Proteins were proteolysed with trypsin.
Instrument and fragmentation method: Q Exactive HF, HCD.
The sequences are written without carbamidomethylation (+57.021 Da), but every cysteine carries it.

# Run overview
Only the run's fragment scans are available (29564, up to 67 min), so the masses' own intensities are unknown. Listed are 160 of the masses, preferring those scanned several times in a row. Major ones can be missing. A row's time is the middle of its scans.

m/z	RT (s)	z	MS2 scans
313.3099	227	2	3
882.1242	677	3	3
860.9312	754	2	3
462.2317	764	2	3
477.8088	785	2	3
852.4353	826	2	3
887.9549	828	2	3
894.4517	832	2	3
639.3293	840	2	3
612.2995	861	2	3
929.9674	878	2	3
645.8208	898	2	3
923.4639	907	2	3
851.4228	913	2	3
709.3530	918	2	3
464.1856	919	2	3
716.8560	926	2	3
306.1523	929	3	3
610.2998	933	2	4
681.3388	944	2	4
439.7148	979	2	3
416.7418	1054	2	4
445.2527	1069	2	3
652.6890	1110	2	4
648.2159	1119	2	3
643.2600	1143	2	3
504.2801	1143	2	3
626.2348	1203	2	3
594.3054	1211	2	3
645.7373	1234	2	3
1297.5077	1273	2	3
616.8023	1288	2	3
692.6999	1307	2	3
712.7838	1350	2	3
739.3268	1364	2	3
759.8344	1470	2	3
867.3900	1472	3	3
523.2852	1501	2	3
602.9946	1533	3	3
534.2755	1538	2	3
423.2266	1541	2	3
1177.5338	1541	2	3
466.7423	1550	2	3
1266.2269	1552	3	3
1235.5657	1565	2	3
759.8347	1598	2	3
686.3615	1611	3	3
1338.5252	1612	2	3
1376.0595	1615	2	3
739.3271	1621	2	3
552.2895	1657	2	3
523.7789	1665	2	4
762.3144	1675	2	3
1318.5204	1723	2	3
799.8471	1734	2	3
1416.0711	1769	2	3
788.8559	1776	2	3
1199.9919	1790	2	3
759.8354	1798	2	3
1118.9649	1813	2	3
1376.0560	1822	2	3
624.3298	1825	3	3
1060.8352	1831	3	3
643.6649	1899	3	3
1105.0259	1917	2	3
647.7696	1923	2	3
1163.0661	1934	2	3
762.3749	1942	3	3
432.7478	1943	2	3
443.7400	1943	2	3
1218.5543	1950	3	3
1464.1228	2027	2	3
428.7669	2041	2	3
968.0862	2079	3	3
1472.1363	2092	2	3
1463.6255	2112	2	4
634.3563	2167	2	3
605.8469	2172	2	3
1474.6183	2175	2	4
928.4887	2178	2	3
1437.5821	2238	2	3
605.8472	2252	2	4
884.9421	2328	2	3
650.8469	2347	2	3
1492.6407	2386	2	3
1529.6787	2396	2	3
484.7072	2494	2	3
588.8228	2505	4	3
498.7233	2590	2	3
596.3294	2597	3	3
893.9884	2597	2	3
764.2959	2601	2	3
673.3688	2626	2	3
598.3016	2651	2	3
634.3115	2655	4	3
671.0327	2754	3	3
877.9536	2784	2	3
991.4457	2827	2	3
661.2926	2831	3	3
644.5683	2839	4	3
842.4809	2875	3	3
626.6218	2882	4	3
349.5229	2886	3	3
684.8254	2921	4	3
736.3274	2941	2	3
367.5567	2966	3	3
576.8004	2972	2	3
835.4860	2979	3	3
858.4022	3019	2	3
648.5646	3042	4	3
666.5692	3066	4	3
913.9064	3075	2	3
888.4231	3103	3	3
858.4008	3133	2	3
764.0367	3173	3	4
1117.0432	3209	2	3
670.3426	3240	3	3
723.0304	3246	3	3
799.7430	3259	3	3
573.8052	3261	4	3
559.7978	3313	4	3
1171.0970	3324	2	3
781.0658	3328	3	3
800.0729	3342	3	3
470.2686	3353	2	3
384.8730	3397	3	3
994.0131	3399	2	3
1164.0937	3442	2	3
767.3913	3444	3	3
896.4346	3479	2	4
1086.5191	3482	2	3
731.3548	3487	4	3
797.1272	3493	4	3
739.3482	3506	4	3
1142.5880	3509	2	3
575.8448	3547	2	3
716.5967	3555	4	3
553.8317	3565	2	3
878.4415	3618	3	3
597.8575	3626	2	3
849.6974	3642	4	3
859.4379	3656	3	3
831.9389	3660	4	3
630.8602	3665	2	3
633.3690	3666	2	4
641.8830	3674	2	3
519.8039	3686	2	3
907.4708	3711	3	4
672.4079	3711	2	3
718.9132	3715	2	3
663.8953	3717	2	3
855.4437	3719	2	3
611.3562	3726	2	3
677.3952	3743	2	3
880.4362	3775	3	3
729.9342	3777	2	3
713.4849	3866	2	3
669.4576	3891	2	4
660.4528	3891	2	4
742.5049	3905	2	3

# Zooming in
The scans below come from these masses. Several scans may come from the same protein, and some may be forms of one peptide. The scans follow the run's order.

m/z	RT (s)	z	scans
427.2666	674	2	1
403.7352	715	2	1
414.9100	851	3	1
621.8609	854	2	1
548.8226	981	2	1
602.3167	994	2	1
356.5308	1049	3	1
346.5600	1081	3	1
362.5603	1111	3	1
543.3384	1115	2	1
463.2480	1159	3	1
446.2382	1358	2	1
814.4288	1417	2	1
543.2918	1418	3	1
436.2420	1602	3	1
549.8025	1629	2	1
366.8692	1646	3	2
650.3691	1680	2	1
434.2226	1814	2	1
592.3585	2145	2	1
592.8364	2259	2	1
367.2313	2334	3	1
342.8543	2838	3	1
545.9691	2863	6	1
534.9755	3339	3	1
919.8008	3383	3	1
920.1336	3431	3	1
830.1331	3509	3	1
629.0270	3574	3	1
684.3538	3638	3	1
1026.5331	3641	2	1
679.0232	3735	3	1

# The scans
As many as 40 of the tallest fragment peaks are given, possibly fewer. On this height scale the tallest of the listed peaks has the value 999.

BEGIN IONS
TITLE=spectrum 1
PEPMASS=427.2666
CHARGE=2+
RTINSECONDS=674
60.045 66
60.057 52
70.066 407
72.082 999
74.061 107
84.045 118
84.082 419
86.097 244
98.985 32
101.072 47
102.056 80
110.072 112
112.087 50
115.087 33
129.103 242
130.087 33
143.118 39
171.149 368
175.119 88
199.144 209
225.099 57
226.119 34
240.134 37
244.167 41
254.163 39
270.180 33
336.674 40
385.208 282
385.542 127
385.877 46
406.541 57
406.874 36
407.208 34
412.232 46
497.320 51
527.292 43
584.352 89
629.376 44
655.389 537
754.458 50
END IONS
Interpreted peaks: immonium S at 60.045, immonium P at 70.066, immonium V at 72.082, immonium K-NH3 at 84.082, immonium R-NH3 at 112.087, y1-H2O at 129.103, y1-NH3 at 130.087, a2 at 171.149, b2 at 199.144, y2 at 244.167, PR internal at 254.163, b3 at 270.180, ASPR internal at 412.232, y4 at 497.320, y5 at 584.352, y6 at 655.389, y7 at 754.458
Match: VVASPRPK
Conf.: 99%

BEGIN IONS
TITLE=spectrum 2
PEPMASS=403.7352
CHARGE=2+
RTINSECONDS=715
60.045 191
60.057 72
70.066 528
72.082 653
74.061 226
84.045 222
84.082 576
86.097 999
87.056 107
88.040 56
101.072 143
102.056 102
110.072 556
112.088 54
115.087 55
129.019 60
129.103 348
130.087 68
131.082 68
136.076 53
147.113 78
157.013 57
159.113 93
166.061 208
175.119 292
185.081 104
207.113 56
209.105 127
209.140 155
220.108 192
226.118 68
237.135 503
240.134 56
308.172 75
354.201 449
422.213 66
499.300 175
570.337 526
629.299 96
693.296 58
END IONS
Interpreted peaks: immonium P at 70.066, immonium V at 72.082, immonium H at 110.072, immonium R-NH3 at 112.088, y1 at 175.119, HA internal at 209.105, a2 at 209.140, AGP internal at 226.118, b2 at 237.135, b3 at 308.172, y7++ at 354.201, y5 at 499.300, y6 at 570.337
Match: VHAGPAVR
Conf.: 98%

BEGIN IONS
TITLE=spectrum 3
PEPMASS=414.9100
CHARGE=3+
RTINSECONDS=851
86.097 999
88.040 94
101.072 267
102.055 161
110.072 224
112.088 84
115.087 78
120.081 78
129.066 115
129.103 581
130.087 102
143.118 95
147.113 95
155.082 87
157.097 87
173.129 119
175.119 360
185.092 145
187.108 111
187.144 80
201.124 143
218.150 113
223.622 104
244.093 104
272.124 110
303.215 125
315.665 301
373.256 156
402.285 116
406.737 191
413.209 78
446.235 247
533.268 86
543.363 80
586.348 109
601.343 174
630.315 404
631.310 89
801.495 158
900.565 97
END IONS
Interpreted peaks: immonium D at 88.040, a2 at 101.072, immonium E at 102.055, immonium R-NH3 at 112.088, b2 at 129.066, y1-H2O at 129.103, y1-NH3 at 130.087, y1 at 147.113, y2-NH3 at 201.124, y2 at 218.150, b3 at 244.093, y11++ at 586.348, y7 at 801.495, y8 at 900.565
Match: AGDVVAVREKAK
Conf.: 99%

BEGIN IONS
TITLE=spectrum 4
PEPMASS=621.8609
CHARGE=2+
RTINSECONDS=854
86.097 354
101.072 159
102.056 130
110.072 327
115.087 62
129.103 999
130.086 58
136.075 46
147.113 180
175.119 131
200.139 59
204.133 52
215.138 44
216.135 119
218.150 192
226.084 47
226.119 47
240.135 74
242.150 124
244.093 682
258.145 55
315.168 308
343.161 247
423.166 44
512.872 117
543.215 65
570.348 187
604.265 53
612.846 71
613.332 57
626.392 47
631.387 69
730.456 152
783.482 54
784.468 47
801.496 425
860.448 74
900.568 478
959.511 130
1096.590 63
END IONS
The same neutral mass as scan 3, at another charge and at about the same time. The peaks in common include scan 3's b3, y1, y2, y7 and y8.
Interpreted peaks: a2 at 101.072, immonium E at 102.056, y1-H2O at 129.103, y1-NH3 at 130.086, y1 at 147.113, y2-H2O at 200.139, y2 at 218.150, b3-H2O at 226.084, EK-H2O internal at 240.135, b3 at 244.093, EK internal at 258.145, a4 at 315.168, b4 at 343.161, y5 at 631.387, y6 at 730.456, y7-H2O at 783.482, y7-NH3 at 784.468, y7 at 801.496, y8 at 900.568
Match: AGDVVAVREKAK
Conf.: 99%

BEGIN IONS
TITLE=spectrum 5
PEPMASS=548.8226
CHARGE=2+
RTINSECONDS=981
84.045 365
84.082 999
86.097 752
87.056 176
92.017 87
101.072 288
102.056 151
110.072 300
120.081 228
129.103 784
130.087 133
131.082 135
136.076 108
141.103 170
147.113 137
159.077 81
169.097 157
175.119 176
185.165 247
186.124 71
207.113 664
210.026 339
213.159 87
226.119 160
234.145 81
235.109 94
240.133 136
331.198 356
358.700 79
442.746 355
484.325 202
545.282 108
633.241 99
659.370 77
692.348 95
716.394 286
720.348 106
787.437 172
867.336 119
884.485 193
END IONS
Interpreted peaks: immonium K-NH3 at 84.082, immonium L/I at 86.097, y1-H2O at 129.103, y1-NH3 at 130.087, y1 at 147.113, a2 at 185.165, b2 at 213.159, PAG internal at 226.119, y7++ at 358.700, y9++ at 442.746, y6 at 659.370, y7 at 716.394, y8 at 787.437, y9 at 884.485
Match: LVPAGPADKTK
Conf.: 99%

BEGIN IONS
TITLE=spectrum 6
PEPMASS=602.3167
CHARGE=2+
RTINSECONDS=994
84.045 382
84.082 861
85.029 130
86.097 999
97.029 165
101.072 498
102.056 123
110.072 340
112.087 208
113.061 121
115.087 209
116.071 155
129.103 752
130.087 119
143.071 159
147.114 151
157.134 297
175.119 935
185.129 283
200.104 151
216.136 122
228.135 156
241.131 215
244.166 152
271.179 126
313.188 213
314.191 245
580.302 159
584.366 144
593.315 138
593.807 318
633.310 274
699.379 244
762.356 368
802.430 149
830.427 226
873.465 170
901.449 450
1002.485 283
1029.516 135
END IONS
Interpreted peaks: immonium E-H2O at 84.045, immonium L/I at 86.097, immonium Q at 101.072, immonium E at 102.056, immonium R-NH3 at 112.087, a2 at 157.134, y1 at 175.119, b2 at 185.129, AQ internal at 200.104, parent-H2O++ at 593.315, parent-NH3++ at 593.807, y5 at 633.310, b6 at 699.379, y6 at 762.356, a7 at 802.430, b7 at 830.427, a8 at 873.465, b8 at 901.449, y8-NH3 at 1002.485, b9 at 1029.516
Match: ALTREQMAQR
Conf.: 99%

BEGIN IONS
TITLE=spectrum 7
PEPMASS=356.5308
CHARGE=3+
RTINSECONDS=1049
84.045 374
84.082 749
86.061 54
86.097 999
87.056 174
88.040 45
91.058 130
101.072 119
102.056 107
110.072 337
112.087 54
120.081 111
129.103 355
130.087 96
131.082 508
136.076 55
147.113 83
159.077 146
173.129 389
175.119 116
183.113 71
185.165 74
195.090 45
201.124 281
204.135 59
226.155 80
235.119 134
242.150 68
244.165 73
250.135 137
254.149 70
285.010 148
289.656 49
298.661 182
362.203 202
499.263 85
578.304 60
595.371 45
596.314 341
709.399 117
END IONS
Interpreted peaks: immonium K-NH3 at 84.082, immonium L/I at 86.097, immonium H at 110.072, y1-H2O at 129.103, y1-NH3 at 130.087, a2 at 131.082, y1 at 147.113, b2 at 159.077, TV-CO internal at 173.129, TV-H2O internal at 183.113, HG internal at 195.090, TV internal at 201.124, y2 at 204.135, PH internal at 235.119, y5++ at 250.135, y6-H2O++ at 289.656, y6++ at 298.661, y4 at 362.203, y5 at 499.263, y6-H2O at 578.304, y6 at 596.314, y7 at 709.399
Match: SATVLPHGTGK
Conf.: 99%

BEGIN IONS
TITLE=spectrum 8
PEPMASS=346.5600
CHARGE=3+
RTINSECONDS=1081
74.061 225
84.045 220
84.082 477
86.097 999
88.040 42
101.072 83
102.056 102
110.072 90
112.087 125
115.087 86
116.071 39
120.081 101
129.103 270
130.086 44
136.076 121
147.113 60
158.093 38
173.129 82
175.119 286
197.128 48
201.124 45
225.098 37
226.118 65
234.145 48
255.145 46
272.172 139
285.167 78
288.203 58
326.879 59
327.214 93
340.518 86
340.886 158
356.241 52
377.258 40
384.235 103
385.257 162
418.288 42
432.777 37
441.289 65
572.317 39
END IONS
Interpreted peaks: immonium Q-NH3 at 84.045, immonium L/I at 86.097, immonium Q at 101.072, immonium R-NH3 at 112.087, y1-NH3 at 158.093, y1 at 175.119, b2 at 285.167, y2 at 288.203, b5++ at 327.214, parent-NH3+++ at 340.886, a3 at 356.241, y6++ at 377.258, b3 at 384.235, y3 at 385.257, y7-NH3++ at 432.777, y7++ at 441.289
Match: RQVIRPLR
Conf.: 99%

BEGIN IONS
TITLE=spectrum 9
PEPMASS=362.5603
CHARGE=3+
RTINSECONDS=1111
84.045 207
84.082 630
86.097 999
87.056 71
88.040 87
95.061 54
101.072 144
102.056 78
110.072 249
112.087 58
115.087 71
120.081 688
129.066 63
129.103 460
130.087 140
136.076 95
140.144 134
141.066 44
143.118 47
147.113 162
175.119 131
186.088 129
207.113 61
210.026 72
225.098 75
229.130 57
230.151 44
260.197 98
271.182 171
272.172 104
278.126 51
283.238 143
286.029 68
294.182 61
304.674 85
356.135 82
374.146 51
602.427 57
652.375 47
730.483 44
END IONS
Interpreted peaks: immonium Q-NH3 at 84.045, immonium K-NH3 at 84.082, immonium L/I at 86.097, immonium Q at 101.072, a2 at 129.103, y1-NH3 at 130.087, y1 at 147.113, GGA internal at 186.088, y2 at 260.197, y5 at 602.427, y6 at 730.483
Match: VGGAAQTKIIK
Conf.: 90%

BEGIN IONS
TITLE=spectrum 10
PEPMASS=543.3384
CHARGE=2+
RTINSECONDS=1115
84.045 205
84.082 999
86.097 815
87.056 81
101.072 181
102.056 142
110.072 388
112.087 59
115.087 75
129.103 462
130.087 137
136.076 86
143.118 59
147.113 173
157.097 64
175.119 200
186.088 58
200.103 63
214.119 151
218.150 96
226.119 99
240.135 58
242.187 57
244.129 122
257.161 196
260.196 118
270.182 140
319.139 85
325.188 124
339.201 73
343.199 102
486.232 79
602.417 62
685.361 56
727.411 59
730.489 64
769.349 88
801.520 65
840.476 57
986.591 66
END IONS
Same neutral mass as scan 9, at another charge and at about the same time. Shared peaks include scan 9's y1, y2, y5 and y6.
Interpreted peaks: immonium Q-NH3 at 84.045, immonium K-NH3 at 84.082, immonium L/I at 86.097, immonium Q at 101.072, a2 at 129.103, y1-NH3 at 130.087, y1 at 147.113, b2 at 157.097, GGA internal at 186.088, GAA internal at 200.103, b3 at 214.119, y2-H2O at 242.187, y2 at 260.196, y5 at 602.417, y6 at 730.489, y7 at 801.520, y10 at 986.591
Match: VGGAAQTKIIK
Conf.: 99%

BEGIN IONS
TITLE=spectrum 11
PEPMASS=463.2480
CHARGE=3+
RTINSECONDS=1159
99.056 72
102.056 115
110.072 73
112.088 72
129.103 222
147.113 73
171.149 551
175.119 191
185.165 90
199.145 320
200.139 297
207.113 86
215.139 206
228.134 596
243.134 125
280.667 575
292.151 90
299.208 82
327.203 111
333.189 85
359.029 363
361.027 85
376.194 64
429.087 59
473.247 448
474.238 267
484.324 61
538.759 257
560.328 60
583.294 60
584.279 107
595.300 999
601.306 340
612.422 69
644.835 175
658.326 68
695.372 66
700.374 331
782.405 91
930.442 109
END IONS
Interpreted peaks: immonium E at 102.056, immonium R-NH3 at 112.088, a2 at 171.149, y1 at 175.119, b2 at 199.145, LE-CO internal at 215.139, LE internal at 243.134, y5++ at 280.667, y3 at 333.189, y9++ at 474.238, y10++ at 538.759, y5 at 560.328, y11++ at 595.300, y12++ at 644.835, y6-NH3 at 658.326, b7-H2O at 695.372, y9-NH3 at 930.442
Match: VVLEGNTDARGTR
Conf.: 99%

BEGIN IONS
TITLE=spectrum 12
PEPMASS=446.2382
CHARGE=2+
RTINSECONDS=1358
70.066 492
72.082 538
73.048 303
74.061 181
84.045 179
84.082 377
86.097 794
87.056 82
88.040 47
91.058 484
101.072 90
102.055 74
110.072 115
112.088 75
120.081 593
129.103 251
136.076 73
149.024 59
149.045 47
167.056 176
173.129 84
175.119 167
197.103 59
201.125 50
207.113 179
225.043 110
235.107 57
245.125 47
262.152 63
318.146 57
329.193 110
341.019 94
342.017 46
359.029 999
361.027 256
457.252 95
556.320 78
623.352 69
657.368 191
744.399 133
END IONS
Interpreted peaks: immonium P at 70.066, immonium V at 72.082, immonium T at 74.061, immonium Q-NH3 at 84.045, immonium Q at 101.072, immonium R-NH3 at 112.088, immonium F at 120.081, y1 at 175.119, a2 at 207.113, b2 at 235.107, b3-H2O at 318.146, y3 at 329.193, y4 at 457.252, y5 at 556.320, y6 at 657.368, y7 at 744.399
Match: FSTVQGPR
Conf.: 99%

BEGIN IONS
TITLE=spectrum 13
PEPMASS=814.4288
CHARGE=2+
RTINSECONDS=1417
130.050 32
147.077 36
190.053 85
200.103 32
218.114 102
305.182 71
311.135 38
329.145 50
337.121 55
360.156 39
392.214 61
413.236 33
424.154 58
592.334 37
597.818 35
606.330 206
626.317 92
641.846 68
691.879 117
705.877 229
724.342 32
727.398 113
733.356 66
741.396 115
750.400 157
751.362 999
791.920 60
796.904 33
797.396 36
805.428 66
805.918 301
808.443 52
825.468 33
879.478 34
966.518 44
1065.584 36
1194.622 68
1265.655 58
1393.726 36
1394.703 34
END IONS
Interpreted peaks: y1-NH3 at 130.050, y1 at 147.077, y2-H2O at 200.103, y2 at 218.114, y3-NH3 at 329.145, b7++ at 413.236, b11-NH3++ at 597.818, b11++ at 606.330, b12++ at 641.846, b13++ at 705.877, b14++ at 741.396, parent-H2O++ at 805.428, parent-NH3++ at 805.918, b7-NH3 at 808.443, b7 at 825.468, b8-NH3 at 879.478, b9-NH3 at 966.518, b10-NH3 at 1065.584, b11-NH3 at 1194.622, b12-NH3 at 1265.655, b13-NH3 at 1393.726
Match: AVNRRVEASVEAQAQ
Conf.: 90%

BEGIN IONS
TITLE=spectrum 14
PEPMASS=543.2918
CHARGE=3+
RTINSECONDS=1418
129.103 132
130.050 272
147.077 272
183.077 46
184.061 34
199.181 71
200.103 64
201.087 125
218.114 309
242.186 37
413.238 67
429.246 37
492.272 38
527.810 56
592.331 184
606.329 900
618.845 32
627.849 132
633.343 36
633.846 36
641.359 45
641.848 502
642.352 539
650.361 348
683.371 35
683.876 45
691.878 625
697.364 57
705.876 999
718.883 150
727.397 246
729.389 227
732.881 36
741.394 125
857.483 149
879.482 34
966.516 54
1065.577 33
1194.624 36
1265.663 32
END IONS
Same neutral mass as scan 13, at another charge and at about the same time. Recurring here: scan 13's b7++, b11++, b12++, b13++, b14++, y1 and y2.
Interpreted peaks: y1-NH3 at 130.050, y1 at 147.077, y2-H2O at 200.103, y2-NH3 at 201.087, y2 at 218.114, b7++ at 413.238, b9++ at 492.272, b11++ at 606.329, b12++ at 641.848, b12++ iso1 at 642.352, b13-NH3++ at 697.364, b13++ at 705.876, b14-NH3++ at 732.881, b14++ at 741.394, b8-NH3 at 879.482, b9-NH3 at 966.516, b10-NH3 at 1065.577, b11-NH3 at 1194.624, b12-NH3 at 1265.663
Match: AVNRRVEASVEAQAQ
Conf.: 99%

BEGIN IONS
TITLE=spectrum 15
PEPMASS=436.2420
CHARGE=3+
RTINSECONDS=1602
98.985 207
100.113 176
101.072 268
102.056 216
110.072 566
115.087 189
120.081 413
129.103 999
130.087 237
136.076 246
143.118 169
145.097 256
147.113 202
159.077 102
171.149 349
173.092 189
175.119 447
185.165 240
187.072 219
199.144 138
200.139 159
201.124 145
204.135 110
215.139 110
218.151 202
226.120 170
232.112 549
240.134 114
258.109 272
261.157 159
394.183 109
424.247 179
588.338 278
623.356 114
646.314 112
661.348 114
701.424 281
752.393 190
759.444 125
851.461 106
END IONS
Interpreted peaks: immonium E at 102.056, y1-H2O at 129.103, y1-NH3 at 130.087, immonium Y at 136.076, y1 at 147.113, a2 at 171.149, b2 at 199.144, y2 at 204.135, y3 at 261.157, y6 at 623.356, y7 at 752.393, y8 at 851.461
Match: VVDAAVEKAYGGK
Conf.: 90%

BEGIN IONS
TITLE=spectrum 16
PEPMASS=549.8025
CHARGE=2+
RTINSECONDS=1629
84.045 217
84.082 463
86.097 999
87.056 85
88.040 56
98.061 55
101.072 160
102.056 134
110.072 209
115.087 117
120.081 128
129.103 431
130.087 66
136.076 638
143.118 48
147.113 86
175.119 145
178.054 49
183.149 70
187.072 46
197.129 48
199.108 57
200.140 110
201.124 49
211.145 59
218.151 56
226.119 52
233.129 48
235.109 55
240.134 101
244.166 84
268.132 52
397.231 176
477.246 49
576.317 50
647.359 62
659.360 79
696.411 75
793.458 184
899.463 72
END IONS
Interpreted peaks: immonium E-H2O at 84.045, immonium K-NH3 at 84.082, immonium L/I at 86.097, immonium E at 102.056, immonium H at 110.072, a2 at 115.087, y1-H2O at 129.103, y1-NH3 at 130.087, immonium Y at 136.076, y1 at 147.113, PL-CO internal at 183.149, y2-H2O at 200.140, y2-NH3 at 201.124, PL internal at 211.145, y2 at 218.151, AY internal at 235.109, y7++ at 397.231, PLEH internal at 477.246, PLEHV internal at 576.317, y6 at 696.411, y7 at 793.458
Match: AAYPLEHVAK
Conf.: 90%

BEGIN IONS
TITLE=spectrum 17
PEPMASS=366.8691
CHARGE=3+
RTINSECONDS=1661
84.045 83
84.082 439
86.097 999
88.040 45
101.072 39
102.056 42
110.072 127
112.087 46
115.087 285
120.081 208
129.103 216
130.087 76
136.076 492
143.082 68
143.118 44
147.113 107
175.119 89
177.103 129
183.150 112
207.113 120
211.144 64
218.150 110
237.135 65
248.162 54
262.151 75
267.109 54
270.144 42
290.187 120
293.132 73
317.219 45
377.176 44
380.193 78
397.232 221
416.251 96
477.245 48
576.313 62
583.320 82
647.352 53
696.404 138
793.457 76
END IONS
The same neutral mass as scan 16, at another charge. The peaks in common include scan 16's y1, y2, y6, y7 and y7++.
Interpreted peaks: immonium E-H2O at 84.045, immonium K-NH3 at 84.082, immonium L/I at 86.097, immonium E at 102.056, immonium H at 110.072, a2 at 115.087, y1-H2O at 129.103, y1-NH3 at 130.087, immonium Y at 136.076, b2 at 143.082, y1 at 147.113, PL-CO internal at 183.150, PL internal at 211.144, y2 at 218.150, HV internal at 237.135, EH internal at 267.109, y3 at 317.219, LEH internal at 380.193, y7++ at 397.232, PLEH internal at 477.245, PLEHV internal at 576.313, y5 at 583.320, PLEHVA internal at 647.352, y6 at 696.404, y7 at 793.457
Match: AAYPLEHVAK
Conf.: 99%

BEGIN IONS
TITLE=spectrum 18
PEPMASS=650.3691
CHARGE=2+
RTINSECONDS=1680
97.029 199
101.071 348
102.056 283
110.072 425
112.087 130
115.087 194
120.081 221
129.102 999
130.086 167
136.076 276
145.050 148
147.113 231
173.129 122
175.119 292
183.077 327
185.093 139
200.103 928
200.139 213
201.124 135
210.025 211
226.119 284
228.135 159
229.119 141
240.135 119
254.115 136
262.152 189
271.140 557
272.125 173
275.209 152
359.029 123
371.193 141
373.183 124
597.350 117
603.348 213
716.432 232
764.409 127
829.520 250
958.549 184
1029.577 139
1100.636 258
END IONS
Interpreted peaks: immonium Q at 101.071, immonium E at 102.056, y1-H2O at 129.102, y1-NH3 at 130.086, y1 at 147.113, b2-NH3 at 183.077, b2 at 200.103, b3-NH3 at 254.115, b3 at 271.140, AAE internal at 272.125, y2 at 275.209, IEQ internal at 371.193, y5 at 603.348, y6 at 716.432, y7 at 829.520, y8 at 958.549, y10 at 1100.636
Match: AQAAEIIEQAKK
Conf.: 99%

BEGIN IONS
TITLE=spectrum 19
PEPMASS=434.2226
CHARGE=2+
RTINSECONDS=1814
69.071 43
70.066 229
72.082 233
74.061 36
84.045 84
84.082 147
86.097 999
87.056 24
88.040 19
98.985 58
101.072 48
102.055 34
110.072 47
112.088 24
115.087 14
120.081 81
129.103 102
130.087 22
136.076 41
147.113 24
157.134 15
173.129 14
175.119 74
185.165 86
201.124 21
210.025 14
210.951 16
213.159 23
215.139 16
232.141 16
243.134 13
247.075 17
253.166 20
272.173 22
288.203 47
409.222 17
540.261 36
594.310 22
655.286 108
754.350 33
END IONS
Interpreted peaks: immonium V at 72.082, immonium L/I at 86.097, immonium D at 88.040, immonium R-NH3 at 112.088, immonium Y at 136.076, y1 at 175.119, a2 at 185.165, b2 at 213.159, DM internal at 247.075, y3 at 409.222, y4 at 540.261, y5 at 655.286, y6 at 754.350
Match: IVDMYAR
Conf.: 90%
Other possibilities: IVDM(ox)FAR - 5%

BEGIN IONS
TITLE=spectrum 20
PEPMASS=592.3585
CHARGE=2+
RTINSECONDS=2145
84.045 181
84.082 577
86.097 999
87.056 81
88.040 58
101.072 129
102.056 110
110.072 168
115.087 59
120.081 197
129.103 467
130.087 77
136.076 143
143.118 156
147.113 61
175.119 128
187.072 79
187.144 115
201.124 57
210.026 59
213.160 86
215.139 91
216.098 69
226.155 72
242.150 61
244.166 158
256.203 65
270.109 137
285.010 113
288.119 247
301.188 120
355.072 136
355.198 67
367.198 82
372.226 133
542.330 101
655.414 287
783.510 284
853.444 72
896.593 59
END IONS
Interpreted peaks: immonium K-NH3 at 84.082, immonium L/I at 86.097, immonium D at 88.040, y1-H2O at 129.103, y1-NH3 at 130.087, y1 at 147.113, b2 at 187.072, TI-CO internal at 187.144, TI internal at 215.139, y2-H2O at 226.155, GIA internal at 242.150, y2 at 244.166, b3-H2O at 270.109, b3 at 288.119, y3 at 301.188, y4-NH3 at 355.198, y4 at 372.226, y6 at 542.330, y7 at 655.414, y8 at 783.510, y9 at 896.593
Match: ADTIKIGIAGPK
Conf.: 99%

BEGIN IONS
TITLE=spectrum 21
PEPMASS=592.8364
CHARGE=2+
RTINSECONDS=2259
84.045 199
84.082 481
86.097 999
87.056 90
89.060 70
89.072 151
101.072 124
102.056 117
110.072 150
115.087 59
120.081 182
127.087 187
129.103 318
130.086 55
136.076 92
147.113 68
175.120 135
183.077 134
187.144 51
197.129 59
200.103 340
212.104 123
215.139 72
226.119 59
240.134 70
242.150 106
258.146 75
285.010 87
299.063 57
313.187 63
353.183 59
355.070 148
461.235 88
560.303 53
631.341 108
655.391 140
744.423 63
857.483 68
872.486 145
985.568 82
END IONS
Interpreted peaks: immonium E-H2O at 84.045, immonium K-NH3 at 84.082, immonium L/I at 86.097, immonium Q at 101.072, immonium E at 102.056, y1-H2O at 129.103, y1-NH3 at 130.086, y1 at 147.113, b2-NH3 at 183.077, b2 at 200.103, QL internal at 242.150, y2-H2O at 258.146, b3 at 313.187, b4-NH3 at 353.183, y5 at 461.235, y6 at 560.303, y7 at 631.341, y8 at 744.423, y10 at 872.486, y11 at 985.568
Match: AQLGALAVGGAEK
Conf.: 99%

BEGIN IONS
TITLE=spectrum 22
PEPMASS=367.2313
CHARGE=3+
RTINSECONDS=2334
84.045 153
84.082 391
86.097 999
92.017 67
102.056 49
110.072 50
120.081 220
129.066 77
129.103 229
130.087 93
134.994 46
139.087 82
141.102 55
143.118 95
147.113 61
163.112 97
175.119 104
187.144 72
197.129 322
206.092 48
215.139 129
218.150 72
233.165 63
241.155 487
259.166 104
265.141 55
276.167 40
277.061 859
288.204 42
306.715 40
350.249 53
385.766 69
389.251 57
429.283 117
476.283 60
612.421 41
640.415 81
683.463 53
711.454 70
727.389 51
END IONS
Interpreted peaks: immonium E-H2O at 84.045, immonium K-NH3 at 84.082, immonium L/I at 86.097, a1 at 102.056, y1-H2O at 129.103, y1-NH3 at 130.087, y1 at 147.113, a2 at 215.139, y2 at 218.150, y6++ at 350.249, y7++ at 385.766, y8++ at 429.283
Match: EISAIRLVAK
Conf.: 99%

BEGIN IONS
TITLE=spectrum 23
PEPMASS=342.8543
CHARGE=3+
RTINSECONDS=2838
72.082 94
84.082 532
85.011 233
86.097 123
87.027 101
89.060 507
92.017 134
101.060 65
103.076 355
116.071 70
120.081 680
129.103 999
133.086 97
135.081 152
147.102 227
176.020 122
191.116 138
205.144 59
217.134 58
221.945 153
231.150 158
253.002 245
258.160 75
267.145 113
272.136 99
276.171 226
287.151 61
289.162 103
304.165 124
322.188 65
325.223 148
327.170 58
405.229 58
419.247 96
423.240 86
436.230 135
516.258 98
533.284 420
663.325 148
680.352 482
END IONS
Interpreted peaks: immonium K-NH3 at 84.082, immonium F at 120.081, a2 at 191.116, y4++ at 267.145, y2-NH3 at 272.136, y2 at 289.162, FKF internal at 423.240, y3 at 436.230, y4-NH3 at 516.258, y4 at 533.284, y5-NH3 at 663.325, y5 at 680.352
Match: AFKFPFRN
Conf.: 99%

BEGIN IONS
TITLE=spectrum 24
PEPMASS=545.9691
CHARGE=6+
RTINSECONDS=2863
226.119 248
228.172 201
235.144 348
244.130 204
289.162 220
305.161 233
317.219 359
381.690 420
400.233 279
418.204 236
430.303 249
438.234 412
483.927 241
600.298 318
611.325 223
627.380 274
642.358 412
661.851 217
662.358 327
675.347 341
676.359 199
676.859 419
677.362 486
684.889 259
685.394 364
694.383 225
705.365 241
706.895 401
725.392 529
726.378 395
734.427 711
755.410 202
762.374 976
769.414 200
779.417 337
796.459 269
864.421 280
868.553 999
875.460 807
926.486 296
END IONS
Interpreted peaks: GSV-H2O internal at 226.119, GSV internal at 244.130, y3 at 289.162, y7++ at 381.690, y4 at 418.204, y8++ at 438.234, y6 at 675.347, y7 at 762.374, y8 at 875.460
Match: GQVLVKPGSVKPHTKFEAEVYVLSKEEGGR selected as M+2
Conf.: 60%

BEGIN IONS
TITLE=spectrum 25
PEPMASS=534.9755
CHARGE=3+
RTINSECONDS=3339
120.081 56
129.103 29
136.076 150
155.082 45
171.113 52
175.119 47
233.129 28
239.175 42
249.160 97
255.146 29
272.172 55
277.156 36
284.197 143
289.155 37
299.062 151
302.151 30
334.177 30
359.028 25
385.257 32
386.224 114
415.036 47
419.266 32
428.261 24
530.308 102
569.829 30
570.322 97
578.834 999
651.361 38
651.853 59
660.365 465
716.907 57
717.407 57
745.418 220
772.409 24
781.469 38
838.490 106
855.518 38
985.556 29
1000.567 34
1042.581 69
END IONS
Interpreted peaks: immonium F at 120.081, immonium Y at 136.076, PG internal at 155.082, b2 at 171.113, y1 at 175.119, IY-CO internal at 249.160, y2-NH3 at 255.146, y2 at 272.172, IY internal at 277.156, b3 at 284.197, PGF internal at 302.151, GIY internal at 334.177, y3 at 385.257, y8++ at 428.261, y10++ at 530.308, y11-H2O++ at 569.829, y11-NH3++ at 570.322, y11++ at 578.834, y12-H2O++ at 651.361, y12-NH3++ at 651.853, y12++ at 660.365, y13++ at 716.907, y13++ iso1 at 717.407, y14++ at 745.418, y7-NH3 at 781.469, y8-NH3 at 838.490, y8 at 855.518, y9-NH3 at 985.556, y10-NH3 at 1042.581
Match: LGIYPGFGGTVRLPR
Conf.: 99%

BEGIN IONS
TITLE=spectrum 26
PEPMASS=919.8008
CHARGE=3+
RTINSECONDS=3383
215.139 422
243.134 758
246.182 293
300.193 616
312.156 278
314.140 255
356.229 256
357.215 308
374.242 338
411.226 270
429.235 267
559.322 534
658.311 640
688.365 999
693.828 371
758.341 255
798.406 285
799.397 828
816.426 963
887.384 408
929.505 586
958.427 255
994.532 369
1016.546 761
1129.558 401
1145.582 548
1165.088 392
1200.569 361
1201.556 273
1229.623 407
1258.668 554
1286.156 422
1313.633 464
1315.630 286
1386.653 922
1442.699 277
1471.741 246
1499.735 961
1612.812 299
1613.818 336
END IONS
Interpreted peaks: LE-CO internal at 215.139, LE internal at 243.134, y2 at 246.182, b3 at 300.193, y3-H2O at 356.229, y3-NH3 at 357.215, y3 at 374.242, b4-H2O at 411.226, b4 at 429.235, y5 at 559.322, b12++ at 658.311, y6 at 688.365, b13++ at 693.828, y7-H2O at 798.406, y7-NH3 at 799.397, y7 at 816.426, y8 at 929.505, y9 at 1016.546, y10 at 1145.582, y21++ at 1165.088, y11 at 1258.668, y23++ at 1286.156, b13 at 1386.653, a14 at 1471.741, b14 at 1499.735, b15 at 1612.812, b15 iso1 at 1613.818
Match: SVLEAENSAEREALLESLQEGQQVK
Conf.: 99%

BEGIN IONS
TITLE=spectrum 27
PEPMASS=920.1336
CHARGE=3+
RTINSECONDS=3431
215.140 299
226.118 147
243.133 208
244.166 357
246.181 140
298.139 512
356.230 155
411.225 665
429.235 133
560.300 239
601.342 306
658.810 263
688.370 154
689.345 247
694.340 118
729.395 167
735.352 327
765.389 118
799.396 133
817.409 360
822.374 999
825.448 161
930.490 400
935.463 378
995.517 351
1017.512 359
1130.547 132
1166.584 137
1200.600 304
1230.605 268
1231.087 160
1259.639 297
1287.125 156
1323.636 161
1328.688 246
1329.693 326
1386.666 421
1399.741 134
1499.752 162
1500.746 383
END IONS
Relative to scan 26, this peptide measures about 1.00 Da heavier. The peaks in common include that scan's b4, b13, b14 and y2. Moved by the same mass: scan 26's y7 to 817.409, y8 to 930.490, y11 to 1259.639.
Interpreted peaks: y2 at 246.181, y3-H2O at 356.230, b4-H2O at 411.225, b4 at 429.235, y5 at 560.300, y6 at 689.345, y7-H2O at 799.396, y7 at 817.409, y8 at 930.490, y9 at 1017.512, y11 at 1259.639, b13 at 1386.666, b14 at 1499.752
Match: SVLEAENSAEREALLESLQEGQ(deam)QVK
Conf.: 60%
Other possibilities: SVLEAENSAEREALLESLQEGQQ(deam)VK - 25%

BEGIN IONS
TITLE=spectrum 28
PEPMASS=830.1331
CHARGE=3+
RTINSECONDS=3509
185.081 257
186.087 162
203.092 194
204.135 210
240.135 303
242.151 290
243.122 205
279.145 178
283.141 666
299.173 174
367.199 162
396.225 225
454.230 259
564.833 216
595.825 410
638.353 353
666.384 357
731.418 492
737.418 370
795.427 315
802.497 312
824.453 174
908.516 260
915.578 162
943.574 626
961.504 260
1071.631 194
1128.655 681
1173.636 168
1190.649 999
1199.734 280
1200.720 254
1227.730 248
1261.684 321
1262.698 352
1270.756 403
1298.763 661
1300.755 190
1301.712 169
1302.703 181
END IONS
Interpreted peaks: QG internal at 186.087, y2 at 204.135, LQ internal at 242.151, PGQ internal at 283.141, b3 at 299.173, y3 at 367.199, PGQL internal at 396.225, y4 at 454.230, b10++ at 564.833, y11++ at 595.825, PGQLEL internal at 638.353, y6 at 666.384, b6 at 731.418, y7 at 795.427, y8 at 908.516, a8 at 915.578, b8 at 943.574, b9 at 1071.631, b10 at 1128.655, y11 at 1190.649, a11 at 1199.734, b11 at 1227.730, y12 at 1261.684, y12 iso1 at 1262.698, b12 at 1298.763
Match: AVQRYLVLQGVAPGQLELVSYGK
Conf.: 99%

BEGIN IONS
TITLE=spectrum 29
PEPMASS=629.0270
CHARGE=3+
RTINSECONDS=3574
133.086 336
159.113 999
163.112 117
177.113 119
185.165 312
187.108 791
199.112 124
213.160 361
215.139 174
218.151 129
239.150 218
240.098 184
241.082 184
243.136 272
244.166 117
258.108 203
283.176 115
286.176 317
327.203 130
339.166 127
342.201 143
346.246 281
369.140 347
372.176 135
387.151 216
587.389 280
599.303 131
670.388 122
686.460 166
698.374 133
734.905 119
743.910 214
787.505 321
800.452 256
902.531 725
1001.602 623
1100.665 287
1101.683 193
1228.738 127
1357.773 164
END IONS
Interpreted peaks: a2 at 159.113, VL-CO internal at 185.165, b2 at 187.108, VL internal at 213.160, LE-CO internal at 215.139, y2 at 218.151, EQ-H2O internal at 240.098, LE internal at 243.136, EQ internal at 258.108, b3 at 286.176, QVV internal at 327.203, VLE internal at 342.201, y3 at 346.246, EEQ-H2O internal at 369.140, LEE internal at 372.176, EEQ internal at 387.151, y5 at 587.389, y12-H2O++ at 670.388, y6 at 686.460, y13-H2O++ at 734.905, y13++ at 743.910, y7 at 787.505, y14++ at 800.452, y8 at 902.531, y9 at 1001.602, y10 at 1100.665, y11 at 1228.738, y12 at 1357.773
Match: SVVLEEQVVDTVLQKAK
Conf.: 99%

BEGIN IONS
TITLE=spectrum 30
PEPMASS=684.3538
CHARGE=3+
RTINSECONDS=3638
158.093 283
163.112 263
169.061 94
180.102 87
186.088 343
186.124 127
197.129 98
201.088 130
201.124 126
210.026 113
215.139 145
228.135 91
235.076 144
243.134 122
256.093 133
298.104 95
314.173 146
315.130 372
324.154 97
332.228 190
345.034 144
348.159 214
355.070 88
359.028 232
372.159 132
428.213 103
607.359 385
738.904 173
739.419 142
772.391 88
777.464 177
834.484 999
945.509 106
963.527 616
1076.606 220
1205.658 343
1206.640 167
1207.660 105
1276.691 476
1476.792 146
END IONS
Interpreted peaks: a2 at 158.093, b2-NH3 at 169.061, b2 at 186.088, GK internal at 186.124, AE internal at 201.088, SL internal at 201.124, EL-CO internal at 215.139, GGI internal at 228.135, M(ox)S internal at 235.076, EL internal at 243.134, b3-NH3 at 298.104, AEL internal at 314.173, b3 at 315.130, y3 at 332.228, LM(ox)S internal at 348.159, b4 at 428.213, y6 at 607.359, y15++ at 738.904, y8 at 777.464, y9 at 834.484, y10-H2O at 945.509, y10 at 963.527, y11 at 1076.606, y12 at 1205.658, y13 at 1276.691, y15 at 1476.792
Match: NAELM(ox)SLAEIEGGIAGFGKK
Conf.: 99%

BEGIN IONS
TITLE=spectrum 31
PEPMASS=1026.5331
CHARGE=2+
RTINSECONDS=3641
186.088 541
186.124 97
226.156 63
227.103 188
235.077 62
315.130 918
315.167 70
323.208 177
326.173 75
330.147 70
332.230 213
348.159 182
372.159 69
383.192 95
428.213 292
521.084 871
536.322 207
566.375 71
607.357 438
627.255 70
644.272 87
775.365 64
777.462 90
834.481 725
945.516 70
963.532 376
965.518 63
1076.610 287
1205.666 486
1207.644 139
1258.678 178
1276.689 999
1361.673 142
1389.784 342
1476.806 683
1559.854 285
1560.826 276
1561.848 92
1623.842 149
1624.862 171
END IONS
Interpreted peaks: b2 at 186.088, GK internal at 186.124, M(ox)S internal at 235.077, b3 at 315.130, LM(ox)S-H2O internal at 330.147, y3 at 332.230, LM(ox)S internal at 348.159, b4 at 428.213, y5 at 536.322, y6 at 607.357, b6-H2O at 644.272, b7 at 775.365, y8 at 777.462, y9 at 834.481, y10-H2O at 945.516, y10 at 963.532, y11 at 1076.610, y13-H2O at 1258.678, y13 at 1276.689, y14 at 1389.784, y15 at 1476.806, y16-CH4SO at 1559.854, y16 at 1623.842
Match: NAELM(ox)SLAEIEGGIAGFGKK selected as M+1
Conf.: 99%

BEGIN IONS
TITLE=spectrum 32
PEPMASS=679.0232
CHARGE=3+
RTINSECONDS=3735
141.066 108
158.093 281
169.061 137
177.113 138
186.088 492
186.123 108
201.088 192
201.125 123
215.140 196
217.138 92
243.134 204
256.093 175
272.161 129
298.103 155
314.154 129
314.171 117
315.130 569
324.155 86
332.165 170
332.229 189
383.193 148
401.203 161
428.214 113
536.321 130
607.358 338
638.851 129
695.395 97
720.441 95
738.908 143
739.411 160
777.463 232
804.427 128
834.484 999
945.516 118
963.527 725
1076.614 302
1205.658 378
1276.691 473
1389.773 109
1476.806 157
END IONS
Relative to scan 30, this peptide measures about 15.99 Da lighter. The peaks in common include scan 30's y8, y9, y10, y11, y12, y13, y15 and y15++.
Interpreted peaks: a2 at 158.093, b2-NH3 at 169.061, b2 at 186.088, GK internal at 186.123, AE internal at 201.088, SL internal at 201.125, EL-CO internal at 215.140, EL internal at 243.134, SLA internal at 272.161, b3-NH3 at 298.103, LMS-H2O internal at 314.154, AEL internal at 314.171, b3 at 315.130, LMS internal at 332.165, y3 at 332.229, SLAE internal at 401.203, b4 at 428.214, y5 at 536.321, y6 at 607.358, y13++ at 638.851, y14++ at 695.395, y7 at 720.441, y15++ at 738.908, y15++ iso1 at 739.411, y8 at 777.463, y16++ at 804.427, y9 at 834.484, y10-H2O at 945.516, y10 at 963.527, y11 at 1076.614, y12 at 1205.658, y13 at 1276.691, y14 at 1389.773, y15 at 1476.806
Match: NAELMSLAEIEGGIAGFGKK
Conf.: 99%

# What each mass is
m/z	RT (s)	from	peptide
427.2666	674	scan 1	VVASPRPK
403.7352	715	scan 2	VHAGPAVR
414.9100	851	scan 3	AGDVVAVREKAK
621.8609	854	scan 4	AGDVVAVREKAK
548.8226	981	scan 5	LVPAGPADKTK
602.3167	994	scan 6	ALTREQMAQR
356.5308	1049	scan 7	SATVLPHGTGK
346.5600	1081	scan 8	RQVIRPLR
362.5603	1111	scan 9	VGGAAQTKIIK
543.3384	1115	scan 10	VGGAAQTKIIK
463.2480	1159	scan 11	VVLEGNTDARGTR
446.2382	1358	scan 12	FSTVQGPR
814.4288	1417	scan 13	AVNRRVEASVEAQAQ
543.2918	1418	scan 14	AVNRRVEASVEAQAQ
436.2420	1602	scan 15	VVDAAVEKAYGGK
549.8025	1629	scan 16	AAYPLEHVAK
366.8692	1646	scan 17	AAYPLEHVAK
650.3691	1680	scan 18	AQAAEIIEQAKK
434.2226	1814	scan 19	IVDMYAR
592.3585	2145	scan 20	ADTIKIGIAGPK
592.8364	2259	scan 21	AQLGALAVGGAEK
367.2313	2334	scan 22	EISAIRLVAK
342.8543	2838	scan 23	AFKFPFRN
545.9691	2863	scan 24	GQVLVKPGSVKPHTKFEAEVYVLSKEEGGR selected as M+2 (uncertain)
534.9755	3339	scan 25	LGIYPGFGGTVRLPR
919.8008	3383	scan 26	SVLEAENSAEREALLESLQEGQQVK
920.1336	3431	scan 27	SVLEAENSAEREALLESLQEGQ(deam)QVK (site uncertain)
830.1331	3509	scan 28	AVQRYLVLQGVAPGQLELVSYGK
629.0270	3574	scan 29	SVVLEEQVVDTVLQKAK
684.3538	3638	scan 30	NAELM(ox)SLAEIEGGIAGFGKK
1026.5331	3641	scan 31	NAELM(ox)SLAEIEGGIAGFGKK selected as M+1
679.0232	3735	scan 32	NAELMSLAEIEGGIAGFGKK